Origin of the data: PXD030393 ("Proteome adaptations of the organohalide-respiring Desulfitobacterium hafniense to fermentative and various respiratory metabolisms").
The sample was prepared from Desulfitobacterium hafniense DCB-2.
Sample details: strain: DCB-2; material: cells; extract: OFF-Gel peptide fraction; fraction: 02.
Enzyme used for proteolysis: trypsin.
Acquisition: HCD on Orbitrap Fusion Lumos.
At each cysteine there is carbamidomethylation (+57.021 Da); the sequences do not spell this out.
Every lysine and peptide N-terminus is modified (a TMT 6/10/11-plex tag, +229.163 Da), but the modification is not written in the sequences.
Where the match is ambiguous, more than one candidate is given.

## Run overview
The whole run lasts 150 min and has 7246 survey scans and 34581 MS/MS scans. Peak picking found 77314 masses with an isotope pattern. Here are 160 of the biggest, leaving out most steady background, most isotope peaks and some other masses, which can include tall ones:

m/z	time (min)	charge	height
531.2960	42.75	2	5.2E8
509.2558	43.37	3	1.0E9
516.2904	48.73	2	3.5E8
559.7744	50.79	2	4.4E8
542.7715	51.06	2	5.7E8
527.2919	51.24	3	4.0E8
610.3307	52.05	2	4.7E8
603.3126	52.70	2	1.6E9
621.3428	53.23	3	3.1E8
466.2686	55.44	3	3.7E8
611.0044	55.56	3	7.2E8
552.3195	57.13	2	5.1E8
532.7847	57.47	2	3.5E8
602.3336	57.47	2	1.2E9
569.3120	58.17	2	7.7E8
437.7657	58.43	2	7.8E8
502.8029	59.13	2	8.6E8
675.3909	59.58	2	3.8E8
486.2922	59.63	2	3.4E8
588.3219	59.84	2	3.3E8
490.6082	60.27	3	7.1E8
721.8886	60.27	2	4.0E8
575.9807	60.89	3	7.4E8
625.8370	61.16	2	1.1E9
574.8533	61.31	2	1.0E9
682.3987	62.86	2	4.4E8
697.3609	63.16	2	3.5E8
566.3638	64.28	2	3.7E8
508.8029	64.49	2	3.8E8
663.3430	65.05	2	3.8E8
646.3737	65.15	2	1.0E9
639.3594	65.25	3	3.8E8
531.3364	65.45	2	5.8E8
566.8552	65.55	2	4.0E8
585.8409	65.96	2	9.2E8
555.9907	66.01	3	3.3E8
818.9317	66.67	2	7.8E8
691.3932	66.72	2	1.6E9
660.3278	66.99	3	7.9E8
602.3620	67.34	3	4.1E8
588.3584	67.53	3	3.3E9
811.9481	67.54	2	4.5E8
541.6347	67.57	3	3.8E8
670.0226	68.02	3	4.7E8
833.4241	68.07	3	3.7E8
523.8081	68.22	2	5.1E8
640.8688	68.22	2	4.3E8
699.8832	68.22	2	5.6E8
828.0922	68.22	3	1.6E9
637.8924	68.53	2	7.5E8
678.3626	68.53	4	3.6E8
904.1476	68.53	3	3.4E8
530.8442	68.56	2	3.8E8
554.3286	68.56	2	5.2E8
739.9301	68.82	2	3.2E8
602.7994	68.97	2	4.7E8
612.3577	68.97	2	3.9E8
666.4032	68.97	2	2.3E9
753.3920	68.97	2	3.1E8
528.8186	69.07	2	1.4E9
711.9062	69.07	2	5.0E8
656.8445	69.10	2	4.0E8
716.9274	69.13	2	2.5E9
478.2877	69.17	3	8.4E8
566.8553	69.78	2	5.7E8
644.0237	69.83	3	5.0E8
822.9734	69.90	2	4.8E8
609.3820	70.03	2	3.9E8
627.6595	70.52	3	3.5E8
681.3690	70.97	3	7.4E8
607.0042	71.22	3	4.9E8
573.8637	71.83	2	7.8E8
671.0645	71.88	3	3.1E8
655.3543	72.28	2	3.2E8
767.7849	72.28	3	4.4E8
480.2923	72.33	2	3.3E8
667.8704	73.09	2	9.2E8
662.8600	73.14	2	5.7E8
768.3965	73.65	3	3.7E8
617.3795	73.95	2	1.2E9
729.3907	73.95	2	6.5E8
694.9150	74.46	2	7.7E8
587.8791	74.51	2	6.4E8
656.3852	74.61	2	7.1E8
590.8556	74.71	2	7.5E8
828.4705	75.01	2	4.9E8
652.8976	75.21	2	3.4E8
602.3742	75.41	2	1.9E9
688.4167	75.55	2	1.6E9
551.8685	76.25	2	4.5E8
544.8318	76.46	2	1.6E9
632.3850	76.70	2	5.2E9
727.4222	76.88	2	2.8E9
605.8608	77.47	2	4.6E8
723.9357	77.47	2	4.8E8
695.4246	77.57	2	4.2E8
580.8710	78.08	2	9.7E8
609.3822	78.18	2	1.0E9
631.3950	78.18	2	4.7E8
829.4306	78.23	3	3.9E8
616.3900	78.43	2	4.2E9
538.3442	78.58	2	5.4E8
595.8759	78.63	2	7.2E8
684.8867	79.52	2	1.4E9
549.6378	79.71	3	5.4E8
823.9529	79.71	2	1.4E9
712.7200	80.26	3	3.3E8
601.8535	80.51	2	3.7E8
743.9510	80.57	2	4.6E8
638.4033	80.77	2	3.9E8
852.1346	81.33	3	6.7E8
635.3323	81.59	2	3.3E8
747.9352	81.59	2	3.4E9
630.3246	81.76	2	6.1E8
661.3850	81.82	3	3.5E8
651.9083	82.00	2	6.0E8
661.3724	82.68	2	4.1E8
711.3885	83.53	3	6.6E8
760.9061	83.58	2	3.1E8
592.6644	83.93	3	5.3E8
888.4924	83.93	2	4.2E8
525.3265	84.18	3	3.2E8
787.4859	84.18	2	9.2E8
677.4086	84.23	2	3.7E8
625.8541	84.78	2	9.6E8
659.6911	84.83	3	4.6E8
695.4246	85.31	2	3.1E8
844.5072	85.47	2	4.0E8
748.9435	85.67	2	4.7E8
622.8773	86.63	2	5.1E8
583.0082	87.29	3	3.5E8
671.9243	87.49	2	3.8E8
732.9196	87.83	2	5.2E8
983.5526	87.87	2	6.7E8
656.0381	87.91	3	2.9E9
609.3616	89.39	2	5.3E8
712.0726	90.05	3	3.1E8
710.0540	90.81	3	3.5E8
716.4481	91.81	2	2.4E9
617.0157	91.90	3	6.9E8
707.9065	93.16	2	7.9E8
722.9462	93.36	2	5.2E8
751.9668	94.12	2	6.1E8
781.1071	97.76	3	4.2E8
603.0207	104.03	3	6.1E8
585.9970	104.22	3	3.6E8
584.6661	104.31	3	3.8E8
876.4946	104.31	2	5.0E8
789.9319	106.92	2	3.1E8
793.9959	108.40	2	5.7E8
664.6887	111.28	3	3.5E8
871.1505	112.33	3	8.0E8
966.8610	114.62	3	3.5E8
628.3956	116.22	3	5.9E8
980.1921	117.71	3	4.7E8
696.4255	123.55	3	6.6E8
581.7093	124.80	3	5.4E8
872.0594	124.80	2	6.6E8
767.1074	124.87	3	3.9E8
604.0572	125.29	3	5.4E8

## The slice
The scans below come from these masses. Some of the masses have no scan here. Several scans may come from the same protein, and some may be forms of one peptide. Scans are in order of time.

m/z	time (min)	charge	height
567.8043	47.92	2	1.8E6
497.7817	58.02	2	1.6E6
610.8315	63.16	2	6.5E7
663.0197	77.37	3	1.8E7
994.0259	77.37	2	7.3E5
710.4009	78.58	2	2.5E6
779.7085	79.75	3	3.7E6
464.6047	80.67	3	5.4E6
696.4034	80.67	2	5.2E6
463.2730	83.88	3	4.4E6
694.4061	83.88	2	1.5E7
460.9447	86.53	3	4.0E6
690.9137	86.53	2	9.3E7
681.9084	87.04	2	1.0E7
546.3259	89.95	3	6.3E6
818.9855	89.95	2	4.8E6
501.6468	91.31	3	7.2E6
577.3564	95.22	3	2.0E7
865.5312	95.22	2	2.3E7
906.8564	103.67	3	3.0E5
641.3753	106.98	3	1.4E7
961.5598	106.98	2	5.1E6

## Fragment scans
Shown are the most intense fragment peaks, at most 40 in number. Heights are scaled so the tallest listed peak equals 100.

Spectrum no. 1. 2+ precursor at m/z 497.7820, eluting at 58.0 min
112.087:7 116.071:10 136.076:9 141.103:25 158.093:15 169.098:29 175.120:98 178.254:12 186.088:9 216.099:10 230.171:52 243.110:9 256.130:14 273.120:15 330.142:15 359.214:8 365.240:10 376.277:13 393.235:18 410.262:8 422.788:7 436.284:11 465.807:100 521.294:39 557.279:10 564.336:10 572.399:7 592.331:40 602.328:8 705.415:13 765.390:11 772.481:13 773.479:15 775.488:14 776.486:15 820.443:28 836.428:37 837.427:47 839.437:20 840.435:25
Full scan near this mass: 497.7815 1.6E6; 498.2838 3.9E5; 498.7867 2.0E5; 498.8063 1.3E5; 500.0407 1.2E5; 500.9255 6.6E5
Ions assigned: no assignments
Proposed peptide: unidentified

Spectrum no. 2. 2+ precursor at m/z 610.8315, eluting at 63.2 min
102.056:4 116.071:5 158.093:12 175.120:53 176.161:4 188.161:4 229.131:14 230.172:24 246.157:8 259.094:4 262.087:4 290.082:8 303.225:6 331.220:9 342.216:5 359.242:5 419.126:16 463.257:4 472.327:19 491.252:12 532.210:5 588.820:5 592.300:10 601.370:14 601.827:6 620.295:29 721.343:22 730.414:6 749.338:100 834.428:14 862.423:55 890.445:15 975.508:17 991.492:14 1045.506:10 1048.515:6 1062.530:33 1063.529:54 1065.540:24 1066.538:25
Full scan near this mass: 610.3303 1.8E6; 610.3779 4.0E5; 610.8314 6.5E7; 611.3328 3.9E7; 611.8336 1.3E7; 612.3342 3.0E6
Ions assigned: y1 +R 175.120 | y2 +A 246.157 | y3 +I 359.242 | y4 +I 472.327 | y5 +E 601.370 | y6 +E 730.414 | y7 +C 890.445 | b1 +T 331.220 | b2 +C 491.252 | b3 +E 620.295 | b4 +E 749.338 | b5 +I 862.423 | b6 +I 975.508 | y1-NH3 158.093 | y2-NH3 229.131 | y3-NH3 342.216 | a1 303.225 | a2 463.257 | a3 592.300 | a4 721.343 | a5 834.428 | prec-H2O 2+ 601.827 | int. EE 259.094 | int. CE-CO 262.087 | int. CE 290.082 | int. CEE 419.126 | int. CEEI 532.210 | imm. E 102.056 | tag ion 230.172
Proposed peptide: TCEEIIAR (very high)
From: Nitrite and sulphite reductase 4Fe-4S region (Dhaf_0868, B8FX45)

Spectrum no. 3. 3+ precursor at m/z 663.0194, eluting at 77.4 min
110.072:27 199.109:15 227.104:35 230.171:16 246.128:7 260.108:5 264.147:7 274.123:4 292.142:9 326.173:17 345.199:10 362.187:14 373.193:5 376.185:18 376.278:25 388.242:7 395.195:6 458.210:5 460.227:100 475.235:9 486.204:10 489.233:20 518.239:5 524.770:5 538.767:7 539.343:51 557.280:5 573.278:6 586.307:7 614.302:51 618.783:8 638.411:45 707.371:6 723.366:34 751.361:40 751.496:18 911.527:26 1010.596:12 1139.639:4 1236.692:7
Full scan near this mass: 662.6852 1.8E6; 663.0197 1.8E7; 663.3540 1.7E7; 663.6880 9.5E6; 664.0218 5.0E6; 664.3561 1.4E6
Ions assigned: y1 +K 376.278 | y2 +Y 539.343 | y3 +V 638.411 | y4 +I 751.496 | y5 +C 911.527 | y6 +V 1010.596 | y7 +E 1139.639 | y8 +P 1236.692 | b1 +D 345.199 | b2 +D 460.227 | b3 +P 557.280 | b4 +G 614.302 | b5 +H 751.361 | b5 2+ 376.185 | b7 2+ +PE 489.233 | b8 2+ +V 538.767 | b9 2+ +C 618.783 | y10-NH3 2+ 707.371 | a4 586.307 | a5 723.366 | int. PE-CO 199.109 | int. PE 227.104 | int. CI-CO 246.128 | int. VC 260.108 | int. CI 274.123 | int. PGH 292.142 | int. PEV 326.173 | int. VCI 373.193 | int. PEVC 486.204 | int. PGHPE 518.239 | imm. H 110.072 | tag ion 230.171
Proposed peptide: DDPGHPEVCIVYK (very high)
From: Tryptophan--tRNA ligase (Dhaf_3426, B8FPL2)

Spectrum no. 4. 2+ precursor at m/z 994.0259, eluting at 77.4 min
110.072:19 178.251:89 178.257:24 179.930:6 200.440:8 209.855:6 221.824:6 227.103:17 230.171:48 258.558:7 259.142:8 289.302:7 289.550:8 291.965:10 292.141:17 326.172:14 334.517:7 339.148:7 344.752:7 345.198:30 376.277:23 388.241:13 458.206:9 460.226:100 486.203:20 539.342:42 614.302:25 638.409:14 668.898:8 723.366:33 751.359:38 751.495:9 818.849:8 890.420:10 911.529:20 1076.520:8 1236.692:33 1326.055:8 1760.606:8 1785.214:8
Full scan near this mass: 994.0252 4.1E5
The same neutral mass as scan 3, at another charge and at about the same time. Shared peaks include scan 3's b4, b5, y1, y2, y3, y4, y5 and y8.
Ions assigned: y1 +K 376.277 | y2 +Y 539.342 | y3 +V 638.409 | y4 +I 751.495 | y5 +C 911.529 | y8 +PEV 1236.692 | b1 +D 345.198 | b2 +D 460.226 | b4 +PG 614.302 | b5 +H 751.359 | b8 +PEV 1076.520 | a5 723.366 | int. PE 227.103 | int. PGH 292.141 | int. PEV 326.172 | int. PEVC 486.203 | imm. H 110.072 | tag ion 230.171
Proposed peptide: DDPGHPEVCIVYK (very high)
From: Tryptophan--tRNA ligase (Dhaf_3426, B8FPL2)

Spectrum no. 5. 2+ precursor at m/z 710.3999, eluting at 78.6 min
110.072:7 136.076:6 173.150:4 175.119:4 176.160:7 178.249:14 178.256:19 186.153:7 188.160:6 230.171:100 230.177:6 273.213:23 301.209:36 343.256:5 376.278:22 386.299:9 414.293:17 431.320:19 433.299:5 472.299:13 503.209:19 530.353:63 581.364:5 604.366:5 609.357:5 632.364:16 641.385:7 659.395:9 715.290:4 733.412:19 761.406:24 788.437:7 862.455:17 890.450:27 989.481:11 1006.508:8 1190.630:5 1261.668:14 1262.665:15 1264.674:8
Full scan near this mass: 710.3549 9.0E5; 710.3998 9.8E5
Ions assigned: y1 +K 376.278 | y2 +G 433.299 | y3 +P 530.353 | y4 +E 659.395 | y5 +E 788.437 | y6 +W[+31.9898] 1006.508 | b1 +A 301.209 | b2 +L 414.293 | b3 +W[+31.9898] 632.364 | b4 +E 761.406 | b5 +E 890.450 | y4-H2O 641.385 | y6-NH3 989.481 | a1 273.213 | a2 386.299 | a3 604.366 | a4 733.412 | a5 862.455 | tag ion 230.171
Proposed peptide: ALW[+31.9898]EEPGK (high)
From: Tryptophan--tRNA ligase (Dhaf_3426, B8FPL2)

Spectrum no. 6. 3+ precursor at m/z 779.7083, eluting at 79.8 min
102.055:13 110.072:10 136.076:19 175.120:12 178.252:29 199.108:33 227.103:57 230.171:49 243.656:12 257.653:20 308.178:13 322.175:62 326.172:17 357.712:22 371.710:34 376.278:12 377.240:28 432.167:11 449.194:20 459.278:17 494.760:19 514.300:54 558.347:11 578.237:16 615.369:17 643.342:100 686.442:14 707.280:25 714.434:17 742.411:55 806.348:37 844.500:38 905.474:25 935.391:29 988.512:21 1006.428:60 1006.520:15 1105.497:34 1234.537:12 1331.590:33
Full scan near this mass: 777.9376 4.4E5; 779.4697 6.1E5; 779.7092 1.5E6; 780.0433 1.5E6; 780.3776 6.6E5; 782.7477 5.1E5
Ions assigned: y1 +R 175.120 | y3 +NC 449.194 | y4 +E 578.237 | y5 +E 707.280 | y6 +V 806.348 | y7 +E 935.391 | y8 +A 1006.428 | y9 +V 1105.497 | y10 +E 1234.537 | y11 +P 1331.590 | b1 +F 377.240 | b2 +H 514.300 | b2 2+ 257.653 | b3 +E 643.342 | b3 2+ 322.175 | b4 +V 742.411 | b4 2+ 371.710 | b5 +Y 905.474 | b6 +T 1006.520 | y3-NH3 432.167 | b6-H2O 988.512 | b6-H2O 2+ 494.760 | int. TP 199.108 | int. PE 227.103 | int. PEV 326.172 | imm. E 102.055 | imm. H 110.072 | imm. Y 136.076 | tag ion 230.171
Proposed peptide: FHEVYTPEVAEVEENCR (very high)
From: Tryptophan--tRNA ligase (Dhaf_3426, B8FPL2)
Probably co-isolated: TQVGVPEELK (2+, m/z 779.47): y1 376.278 | b2 459.278 | b3 558.347 | b4 615.369 | b5 714.434 | y5 844.500

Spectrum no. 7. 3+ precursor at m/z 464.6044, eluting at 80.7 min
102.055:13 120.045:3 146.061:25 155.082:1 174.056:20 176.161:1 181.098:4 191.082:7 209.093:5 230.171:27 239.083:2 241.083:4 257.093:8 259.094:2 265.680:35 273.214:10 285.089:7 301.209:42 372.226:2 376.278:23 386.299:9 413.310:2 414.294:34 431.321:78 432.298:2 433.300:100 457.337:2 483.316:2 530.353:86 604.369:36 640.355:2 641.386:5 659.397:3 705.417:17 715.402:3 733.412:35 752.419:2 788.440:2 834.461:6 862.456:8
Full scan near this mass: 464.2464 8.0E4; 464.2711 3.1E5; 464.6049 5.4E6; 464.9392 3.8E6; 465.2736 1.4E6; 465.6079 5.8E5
Relative to scan 5, this peptide measures about 27.99 Da lighter. Shared peaks include that scan's b1, b2, y1, y2, y3, y4 and y5. Shifted by that mass: that scan's b3 to 604.369, b4 to 733.412, b5 to 862.456.
Ions assigned: y1 +K 376.278 | y2 +G 433.300 | y3 +P 530.353 | y3 2+ 265.680 | y4 +E 659.397 | y5 +E 788.440 | b1 +A 301.209 | b2 +L 414.294 | b3 +W[+3.9949] 604.369 | b4 +E 733.412 | b5 +E 862.456 | y4-H2O 641.386 | b4-H2O 715.402 | a1 273.214 | a2 386.299 | a4 705.417 | a5 834.461 | int. PG 155.082 | int. EE-H2O 241.083 | int. EE 259.094 | imm. E 102.055 | tag ion 230.171
Proposed peptide: ALW[+3.9949]EEPGK (high)
From: Tryptophan--tRNA ligase (Dhaf_3426, B8FPL2)

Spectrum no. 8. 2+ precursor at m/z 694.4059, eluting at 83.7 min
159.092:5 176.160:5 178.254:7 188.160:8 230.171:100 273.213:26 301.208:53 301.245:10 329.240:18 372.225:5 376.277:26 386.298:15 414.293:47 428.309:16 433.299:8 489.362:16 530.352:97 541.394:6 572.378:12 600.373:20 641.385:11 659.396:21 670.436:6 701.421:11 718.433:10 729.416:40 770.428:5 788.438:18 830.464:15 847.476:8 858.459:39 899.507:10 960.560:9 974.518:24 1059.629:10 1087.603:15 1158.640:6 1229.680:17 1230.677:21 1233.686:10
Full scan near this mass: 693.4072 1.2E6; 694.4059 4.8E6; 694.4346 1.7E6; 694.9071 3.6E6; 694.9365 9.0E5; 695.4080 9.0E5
Against scan 7, this peptide measures about 3.99 Da lighter. Shared peaks include that scan's b1, b2, y1, y2, y3, y4 and y5. Shifted by that mass: scan 7's b3 to 600.373, b4 to 729.416, b5 to 858.459.
Ions assigned: y1 +K 376.277 | y2 +G 433.299 | y3 +P 530.352 | y4 +E 659.396 | y5 +E 788.438 | y6 +W 974.518 | y7 +L 1087.603 | b1 +A 301.208 | b2 +L 414.293 | b3 +W 600.373 | b4 +E 729.416 | b5 +E 858.459 | y4-H2O 641.385 | y5-H2O 770.428 | a1 273.213 | a2 386.298 | a3 572.378 | a4 701.421 | a5 830.464 | imm. W 159.092 | tag ion 230.171
Proposed peptide: ALWEEPGK (very high)
From: Tryptophan--tRNA ligase (Dhaf_3426, B8FPL2)

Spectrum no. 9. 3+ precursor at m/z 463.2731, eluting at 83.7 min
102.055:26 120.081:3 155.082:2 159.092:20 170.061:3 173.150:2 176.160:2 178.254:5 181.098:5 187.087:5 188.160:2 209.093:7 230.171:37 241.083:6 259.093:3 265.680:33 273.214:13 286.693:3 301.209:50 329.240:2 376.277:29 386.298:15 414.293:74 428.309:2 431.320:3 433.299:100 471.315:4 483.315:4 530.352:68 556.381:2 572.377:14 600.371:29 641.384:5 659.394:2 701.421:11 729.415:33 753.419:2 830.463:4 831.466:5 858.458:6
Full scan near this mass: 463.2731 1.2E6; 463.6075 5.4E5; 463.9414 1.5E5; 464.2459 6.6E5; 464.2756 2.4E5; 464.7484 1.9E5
The same neutral mass as scan 8, in a different charge state and at about the same time. Shared peaks include scan 8's b2, b3, b4, b5, y1, y2, y3 and y4.
Ions assigned: y1 +K 376.277 | y2 +G 433.299 | y3 +P 530.352 | y3 2+ 265.680 | y4 +E 659.394 | b1 +A 301.209 | b2 +L 414.293 | b3 +W 600.371 | b4 +E 729.415 | b5 +E 858.458 | y4-H2O 641.384 | a1 273.214 | a2 386.298 | a3 572.377 | a4 701.421 | a5 830.463 | int. PG 155.082 | int. EE-H2O 241.083 | int. EE 259.093 | imm. E 102.055 | imm. W 159.092 | tag ion 230.171 | a5 isotope 831.466
Proposed peptide: ALWEEPGK (very high)
From: Tryptophan--tRNA ligase (Dhaf_3426, B8FPL2)

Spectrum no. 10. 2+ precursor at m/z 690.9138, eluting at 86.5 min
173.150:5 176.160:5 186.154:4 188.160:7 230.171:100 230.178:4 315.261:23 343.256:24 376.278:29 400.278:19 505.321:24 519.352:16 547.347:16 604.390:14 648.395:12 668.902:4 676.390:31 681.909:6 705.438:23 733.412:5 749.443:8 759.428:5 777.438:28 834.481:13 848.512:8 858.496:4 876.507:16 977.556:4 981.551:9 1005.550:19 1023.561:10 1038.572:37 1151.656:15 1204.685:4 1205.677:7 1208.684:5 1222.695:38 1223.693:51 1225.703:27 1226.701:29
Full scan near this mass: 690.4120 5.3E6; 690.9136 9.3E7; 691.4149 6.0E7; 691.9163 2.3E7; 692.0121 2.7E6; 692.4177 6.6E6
Ions assigned: y1 +K 376.278 | y2 +E 505.321 | y3 +V 604.390 | y4 +T 705.438 | y5 +E 834.481 | y6 +F 981.551 | y7 +G 1038.572 | b1 +L 343.256 | b2 +G 400.278 | b3 +F 547.347 | b4 +E 676.390 | b5 +T 777.438 | b6 +V 876.507 | b7 +E 1005.550 | b5-H2O 759.428 | b6-H2O 858.496 | a1 315.261 | a3 519.352 | a4 648.395 | a5 749.443 | a6 848.512 | a7 977.556 | prec-H2O 2+ 681.909 | tag ion 230.171
Proposed peptide: LGFETVEK (very high)
From: Nitrite and sulphite reductase 4Fe-4S region (Dhaf_0868, B8FX45)

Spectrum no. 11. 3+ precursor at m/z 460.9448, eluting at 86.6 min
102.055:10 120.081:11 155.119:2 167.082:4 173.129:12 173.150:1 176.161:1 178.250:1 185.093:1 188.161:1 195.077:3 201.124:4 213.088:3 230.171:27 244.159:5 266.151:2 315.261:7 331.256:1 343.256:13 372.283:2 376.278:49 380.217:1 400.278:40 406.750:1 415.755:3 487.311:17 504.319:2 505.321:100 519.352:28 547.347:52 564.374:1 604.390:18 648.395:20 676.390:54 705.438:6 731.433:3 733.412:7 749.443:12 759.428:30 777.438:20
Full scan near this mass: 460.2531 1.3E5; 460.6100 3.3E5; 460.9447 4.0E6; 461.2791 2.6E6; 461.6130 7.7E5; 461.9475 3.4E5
The same neutral mass as scan 10, in a different charge state and at about the same time. Shared peaks include that scan's b2, b3, b4, b5, y1, y2, y3 and y4.
Ions assigned: y1 +K 376.278 | y2 +E 505.321 | y3 +V 604.390 | y4 +T 705.438 | b1 +L 343.256 | b2 +G 400.278 | b3 +F 547.347 | b4 +E 676.390 | b5 +T 777.438 | y2-H2O 487.311 | y2-H2O 2+ 244.159 | b5-H2O 759.428 | a1 315.261 | a2 372.283 | a3 519.352 | a4 648.395 | a5 749.443 | int. TV-CO 173.129 | int. TV 201.124 | imm. E 102.055 | imm. F 120.081 | tag ion 230.171
Proposed peptide: LGFETVEK (very high)
From: Nitrite and sulphite reductase 4Fe-4S region (Dhaf_0868, B8FX45)

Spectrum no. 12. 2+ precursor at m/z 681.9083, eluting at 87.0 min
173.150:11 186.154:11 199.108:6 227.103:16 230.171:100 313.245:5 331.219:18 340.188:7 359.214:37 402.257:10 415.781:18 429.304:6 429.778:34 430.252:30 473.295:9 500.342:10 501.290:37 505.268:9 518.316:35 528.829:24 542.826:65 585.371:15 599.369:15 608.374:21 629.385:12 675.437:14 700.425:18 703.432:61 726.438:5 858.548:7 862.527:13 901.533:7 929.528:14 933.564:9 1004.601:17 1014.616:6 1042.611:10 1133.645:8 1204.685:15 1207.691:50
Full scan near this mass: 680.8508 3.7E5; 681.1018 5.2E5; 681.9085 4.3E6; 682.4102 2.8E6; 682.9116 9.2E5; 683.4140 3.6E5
Ions assigned: y4 505.268 | y5 +K 862.527 | y6 +A 933.564 | y7 +A 1004.601 | b1 +E 359.214 | b2 +A 430.252 | b3 +A 501.290 | b4 +K 858.548 | b4 2+ 429.778 | b6 2+ +PE 542.826 | b7 2+ +L 599.369 | a1 331.219 | a2 402.257 | a3 473.295 | int. PEL 340.188 | int. AAK 500.342 | tag ion 230.171
Proposed peptide: EAAKPELF (very high)
From: Uncharacterized protein (Dhaf_0247, B8G0P6)

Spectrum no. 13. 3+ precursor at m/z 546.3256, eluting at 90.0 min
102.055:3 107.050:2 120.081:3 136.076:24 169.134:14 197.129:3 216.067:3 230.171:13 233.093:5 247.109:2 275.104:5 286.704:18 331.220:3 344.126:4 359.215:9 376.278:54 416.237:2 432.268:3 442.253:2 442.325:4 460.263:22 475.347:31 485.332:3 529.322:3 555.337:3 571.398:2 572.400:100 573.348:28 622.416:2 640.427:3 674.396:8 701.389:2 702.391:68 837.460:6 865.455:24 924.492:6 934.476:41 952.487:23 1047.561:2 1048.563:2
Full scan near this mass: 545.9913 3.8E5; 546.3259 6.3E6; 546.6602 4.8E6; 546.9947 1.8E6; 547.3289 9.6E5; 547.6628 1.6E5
Ions assigned: y1 +K 376.278 | y2 +V 475.347 | y3 +P 572.400 | y3 2+ 286.704 | b1 +E 359.215 | b2 +T 460.263 | b3 +I 573.348 | b4 +E 702.391 | b5 +Y 865.455 | b6 +S 952.487 | b2-H2O 442.253 | b3-H2O 555.337 | b6-H2O 934.476 | b7-H2O 1047.561 | a1 331.220 | a2 432.268 | a4 674.396 | a5 837.460 | a6 924.492 | int. PV-CO 169.134 | int. PV 197.129 | imm. E 102.055 | imm. Y 136.076 | tag ion 230.171 | b7-H2O isotope 1048.563
Proposed peptide: ETIEYSIPVK (very high)
From: Prokaryotic membrane lipoprotein lipid attachment site profile (Dhaf_0293, B8G0U2)

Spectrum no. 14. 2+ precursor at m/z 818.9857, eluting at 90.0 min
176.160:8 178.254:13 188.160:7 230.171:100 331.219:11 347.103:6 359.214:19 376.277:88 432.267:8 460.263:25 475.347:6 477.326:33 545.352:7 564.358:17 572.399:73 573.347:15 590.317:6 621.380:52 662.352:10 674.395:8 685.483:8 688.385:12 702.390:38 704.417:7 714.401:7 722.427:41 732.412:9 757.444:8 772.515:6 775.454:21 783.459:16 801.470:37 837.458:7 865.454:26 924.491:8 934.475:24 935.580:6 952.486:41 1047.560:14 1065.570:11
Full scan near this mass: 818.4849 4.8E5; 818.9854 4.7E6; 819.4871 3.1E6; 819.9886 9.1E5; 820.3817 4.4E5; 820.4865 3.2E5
Same neutral mass as scan 13, at another charge and at about the same time. The peaks in common include scan 13's b2, b3, b4, b5, b6, y1, y2 and y3.
Ions assigned: y1 +K 376.277 | y2 +V 475.347 | y3 +P 572.399 | y4 +I 685.483 | y5 +S 772.515 | y6 +Y 935.580 | b1 +E 359.214 | b2 +T 460.263 | b3 +I 573.347 | b4 +E 702.390 | b5 +Y 865.454 | b6 +S 952.486 | b7 +I 1065.570 | b6-H2O 934.475 | b7-H2O 1047.560 | a1 331.219 | a2 432.267 | a3 545.352 | a4 674.395 | a5 837.458 | a6 924.491 | tag ion 230.171
Proposed peptide: ETIEYSIPVK (very high)
From: Prokaryotic membrane lipoprotein lipid attachment site profile (Dhaf_0293, B8G0U2)

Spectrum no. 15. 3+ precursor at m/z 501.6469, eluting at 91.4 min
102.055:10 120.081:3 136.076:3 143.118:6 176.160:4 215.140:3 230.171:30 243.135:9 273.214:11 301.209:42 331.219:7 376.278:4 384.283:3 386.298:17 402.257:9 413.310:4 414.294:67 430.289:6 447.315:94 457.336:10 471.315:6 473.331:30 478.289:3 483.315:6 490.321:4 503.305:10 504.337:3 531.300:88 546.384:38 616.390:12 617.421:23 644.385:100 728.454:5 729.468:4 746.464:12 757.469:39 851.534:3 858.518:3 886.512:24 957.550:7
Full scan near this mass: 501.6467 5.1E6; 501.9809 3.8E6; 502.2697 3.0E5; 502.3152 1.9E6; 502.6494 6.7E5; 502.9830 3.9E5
Ions assigned: y1 +K 376.278 | y5 746.464 | b3 +SVD 531.300 | b4 +L 644.385 | b5 +L 757.469 | y5-H2O 728.454 | a3 503.305 | a4 616.390 | imm. E 102.055 | tag ion 230.171
Proposed peptide: SVDLLIAEGK (low)
From: Phage terminase, small subunit, P27 family (Dhaf_1454, B8FNY2), if the peptide is right

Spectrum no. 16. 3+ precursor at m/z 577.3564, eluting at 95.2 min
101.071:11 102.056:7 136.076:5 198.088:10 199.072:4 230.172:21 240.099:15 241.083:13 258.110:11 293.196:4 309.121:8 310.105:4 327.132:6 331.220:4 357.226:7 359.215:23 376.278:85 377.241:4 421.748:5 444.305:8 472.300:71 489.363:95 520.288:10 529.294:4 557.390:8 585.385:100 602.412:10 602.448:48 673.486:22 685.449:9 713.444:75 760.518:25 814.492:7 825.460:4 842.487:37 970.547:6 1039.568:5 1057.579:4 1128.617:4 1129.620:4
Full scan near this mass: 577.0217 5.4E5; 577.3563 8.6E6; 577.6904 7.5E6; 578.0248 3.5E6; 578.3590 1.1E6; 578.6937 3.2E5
Ions assigned: y1 +K 376.278 | y2 +L 489.363 | y3 +L 602.448 | y4 +A 673.486 | y5 +S 760.518 | b1 +E 359.215 | b2 +L 472.300 | b3 +L 585.385 | b4 +Q 713.444 | b5 +E 842.487 | b6 +Q 970.547 | b7 +S 1057.579 | b8 +A 1128.617 | b5-NH3 825.460 | b7-H2O 1039.568 | a1 331.220 | a2 444.305 | a3 557.390 | a4 685.449 | a5 814.492 | int. QE-H2O 240.099 | int. QE 258.110 | imm. Q 101.071 | imm. E 102.056 | tag ion 230.172 | b8 isotope 1129.620
Proposed peptide: ELLQEQSALLK (very high)
From: Nitrite and sulphite reductase 4Fe-4S region (Dhaf_0868, B8FX45)

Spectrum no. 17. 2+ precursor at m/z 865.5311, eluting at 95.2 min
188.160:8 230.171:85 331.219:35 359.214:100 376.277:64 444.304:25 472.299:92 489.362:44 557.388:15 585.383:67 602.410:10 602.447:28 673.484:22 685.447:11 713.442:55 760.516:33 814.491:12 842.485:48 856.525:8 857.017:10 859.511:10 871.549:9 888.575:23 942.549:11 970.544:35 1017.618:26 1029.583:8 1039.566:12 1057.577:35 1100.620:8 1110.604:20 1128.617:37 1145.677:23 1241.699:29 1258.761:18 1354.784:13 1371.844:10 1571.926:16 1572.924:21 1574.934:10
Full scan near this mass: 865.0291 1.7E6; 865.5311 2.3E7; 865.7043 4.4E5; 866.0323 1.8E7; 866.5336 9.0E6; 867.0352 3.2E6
The same neutral mass as scan 16, at another charge and at about the same time. Shared peaks include scan 16's b6, b7, b8, y1, y2, y3, y4 and y5.
Ions assigned: y1 +K 376.277 | y2 +L 489.362 | y3 +L 602.447 | y4 +A 673.484 | y5 +S 760.516 | y6 +Q 888.575 | y7 +E 1017.618 | y8 +Q 1145.677 | y9 +L 1258.761 | y10 +L 1371.844 | b1 +E 359.214 | b2 +L 472.299 | b3 +L 585.383 | b4 +Q 713.442 | b5 +E 842.485 | b6 +Q 970.544 | b7 +S 1057.577 | b8 +A 1128.617 | b9 +L 1241.699 | b10 +L 1354.784 | y6-NH3 871.549 | b7-H2O 1039.566 | b8-H2O 1110.604 | a1 331.219 | a2 444.304 | a3 557.388 | a4 685.447 | a5 814.491 | a6 942.549 | a7 1029.583 | a8 1100.620 | prec-H2O 2+ 856.525 | prec-NH3 2+ 857.017 | tag ion 230.171
Proposed peptide: ELLQEQSALLK (very high)
From: Nitrite and sulphite reductase 4Fe-4S region (Dhaf_0868, B8FX45)

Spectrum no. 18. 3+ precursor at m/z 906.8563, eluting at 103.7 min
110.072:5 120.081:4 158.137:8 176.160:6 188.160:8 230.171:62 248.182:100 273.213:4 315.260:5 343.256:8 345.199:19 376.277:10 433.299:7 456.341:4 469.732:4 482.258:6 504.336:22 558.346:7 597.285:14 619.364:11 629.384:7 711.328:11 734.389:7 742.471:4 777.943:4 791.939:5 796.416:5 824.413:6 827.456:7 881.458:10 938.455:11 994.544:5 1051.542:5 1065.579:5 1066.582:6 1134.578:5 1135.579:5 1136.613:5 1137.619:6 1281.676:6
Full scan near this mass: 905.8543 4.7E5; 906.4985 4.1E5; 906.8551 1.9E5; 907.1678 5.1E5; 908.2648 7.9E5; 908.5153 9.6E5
Ions assigned: no assignments
Proposed peptide: unknown

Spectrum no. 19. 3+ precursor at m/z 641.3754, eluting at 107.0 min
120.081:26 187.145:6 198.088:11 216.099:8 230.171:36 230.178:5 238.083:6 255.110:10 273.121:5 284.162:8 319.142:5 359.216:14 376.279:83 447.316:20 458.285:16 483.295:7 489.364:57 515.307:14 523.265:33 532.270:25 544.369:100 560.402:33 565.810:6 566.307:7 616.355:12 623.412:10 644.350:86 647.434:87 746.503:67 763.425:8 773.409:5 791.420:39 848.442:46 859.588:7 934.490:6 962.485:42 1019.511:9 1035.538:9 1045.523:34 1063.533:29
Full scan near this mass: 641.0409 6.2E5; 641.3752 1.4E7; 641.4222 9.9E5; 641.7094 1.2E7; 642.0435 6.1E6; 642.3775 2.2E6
Ions assigned: y1 +K 376.279 | y2 +L 489.364 | y3 +A 560.402 | y4 +S 647.434 | y5 +V 746.503 | y6 +I 859.588 | b1 +E 359.216 | b2 +V 458.285 | b3 +G 515.307 | b4 +E 644.350 | b5 +F 791.420 | b6 +G 848.442 | b7 +N 962.485 | b8 +T 1063.533 | b5-H2O 773.409 | b8-H2O 1045.523 | a4 616.355 | a5 763.425 | a7 934.490 | a8 1035.538 | int. NT-H2O 198.088 | int. NT 216.099 | int. GNT-H2O 255.110 | int. GNT 273.121 | int. FGN 319.142 | imm. F 120.081 | tag ion 230.171
Proposed peptide: EVGEFGNTIVSALK (very high)
From: Urocanate reductase (Dhaf_3960, B8FSI5)

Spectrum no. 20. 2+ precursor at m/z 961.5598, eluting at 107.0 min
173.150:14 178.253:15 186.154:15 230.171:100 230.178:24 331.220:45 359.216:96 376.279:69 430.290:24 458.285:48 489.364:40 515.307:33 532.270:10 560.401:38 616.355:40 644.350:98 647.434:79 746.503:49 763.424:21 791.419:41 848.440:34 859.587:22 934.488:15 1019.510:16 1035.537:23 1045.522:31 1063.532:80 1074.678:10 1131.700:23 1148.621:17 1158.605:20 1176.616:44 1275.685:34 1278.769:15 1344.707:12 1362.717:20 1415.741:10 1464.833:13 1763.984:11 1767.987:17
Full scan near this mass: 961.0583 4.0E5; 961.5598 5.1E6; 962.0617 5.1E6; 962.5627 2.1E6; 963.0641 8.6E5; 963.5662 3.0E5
Same neutral mass as scan 19, at another charge and at about the same time. Shared peaks include that scan's b6, b8, y1, y2, y3, y4, y5 and y6.
Ions assigned: y1 +K 376.279 | y2 +L 489.364 | y3 +A 560.401 | y4 +S 647.434 | y5 +V 746.503 | y6 +I 859.587 | y8 +NT 1074.678 | y9 +G 1131.700 | y10 +F 1278.769 | y12 +GE 1464.833 | b1 +E 359.216 | b2 +V 458.285 | b3 +G 515.307 | b4 +E 644.350 | b5 +F 791.419 | b6 +G 848.440 | b8 +NT 1063.532 | b9 +I 1176.616 | b10 +V 1275.685 | b11 +S 1362.717 | b8-H2O 1045.522 | b9-H2O 1158.605 | b11-H2O 1344.707 | b12-H2O 1415.741 | a1 331.220 | a2 430.290 | a4 616.355 | a5 763.424 | a8 1035.537 | a9 1148.621 | tag ion 230.171
Proposed peptide: EVGEFGNTIVSALK (very high)
From: Urocanate reductase (Dhaf_3960, B8FSI5)

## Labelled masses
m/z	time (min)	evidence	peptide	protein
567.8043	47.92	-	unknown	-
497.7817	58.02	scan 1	unknown	-
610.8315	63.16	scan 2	TCEEIIAR	Nitrite and sulphite reductase 4Fe-4S region (B8FX45)
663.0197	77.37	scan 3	DDPGHPEVCIVYK	Tryptophan--tRNA ligase (B8FPL2)
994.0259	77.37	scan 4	DDPGHPEVCIVYK	Tryptophan--tRNA ligase (B8FPL2)
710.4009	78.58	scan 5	ALW[+31.9898]EEPGK	Tryptophan--tRNA ligase (B8FPL2)
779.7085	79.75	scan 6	FHEVYTPEVAEVEENCR	Tryptophan--tRNA ligase (B8FPL2)
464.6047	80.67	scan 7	ALW[+3.9949]EEPGK	Tryptophan--tRNA ligase (B8FPL2)
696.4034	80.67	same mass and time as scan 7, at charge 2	ALW[+3.9949]EEPGK	Tryptophan--tRNA ligase (B8FPL2)
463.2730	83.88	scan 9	ALWEEPGK	Tryptophan--tRNA ligase (B8FPL2)
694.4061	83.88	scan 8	ALWEEPGK	Tryptophan--tRNA ligase (B8FPL2)
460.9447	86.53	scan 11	LGFETVEK	Nitrite and sulphite reductase 4Fe-4S region (B8FX45)
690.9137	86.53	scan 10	LGFETVEK	Nitrite and sulphite reductase 4Fe-4S region (B8FX45)
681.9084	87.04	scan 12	EAAKPELF	Uncharacterized protein (B8G0P6)
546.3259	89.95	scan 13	ETIEYSIPVK	Prokaryotic membrane lipoprotein lipid attachment site profile (B8G0U2)
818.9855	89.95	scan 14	ETIEYSIPVK	Prokaryotic membrane lipoprotein lipid attachment site profile (B8G0U2)
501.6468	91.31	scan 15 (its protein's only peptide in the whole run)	SVDLLIAEGK (only a guess)	Phage terminase, small subunit, P27 family (B8FNY2), if the peptide is right (rests on one peptide)
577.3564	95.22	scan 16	ELLQEQSALLK	Nitrite and sulphite reductase 4Fe-4S region (B8FX45)
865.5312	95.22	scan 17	ELLQEQSALLK	Nitrite and sulphite reductase 4Fe-4S region (B8FX45)
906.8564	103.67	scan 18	unknown	-
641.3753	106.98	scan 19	EVGEFGNTIVSALK	Urocanate reductase (B8FSI5)
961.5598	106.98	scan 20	EVGEFGNTIVSALK	Urocanate reductase (B8FSI5)

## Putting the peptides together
- Scans 2, 10, 11, 16 and 17: 3 peptides of Nitrite and sulphite reductase 4Fe-4S region (Dhaf_0868, B8FX45). These scans cover residues 14-21, 122-132 and 341-348 of its 352 residues.
- Scans 3, 4, 5, 6, 7, 8 and 9: 3 peptides of Tryptophan--tRNA ligase (Dhaf_3426, B8FPL2). These scans cover residues 231-260 and 289-296 of its 326 residues.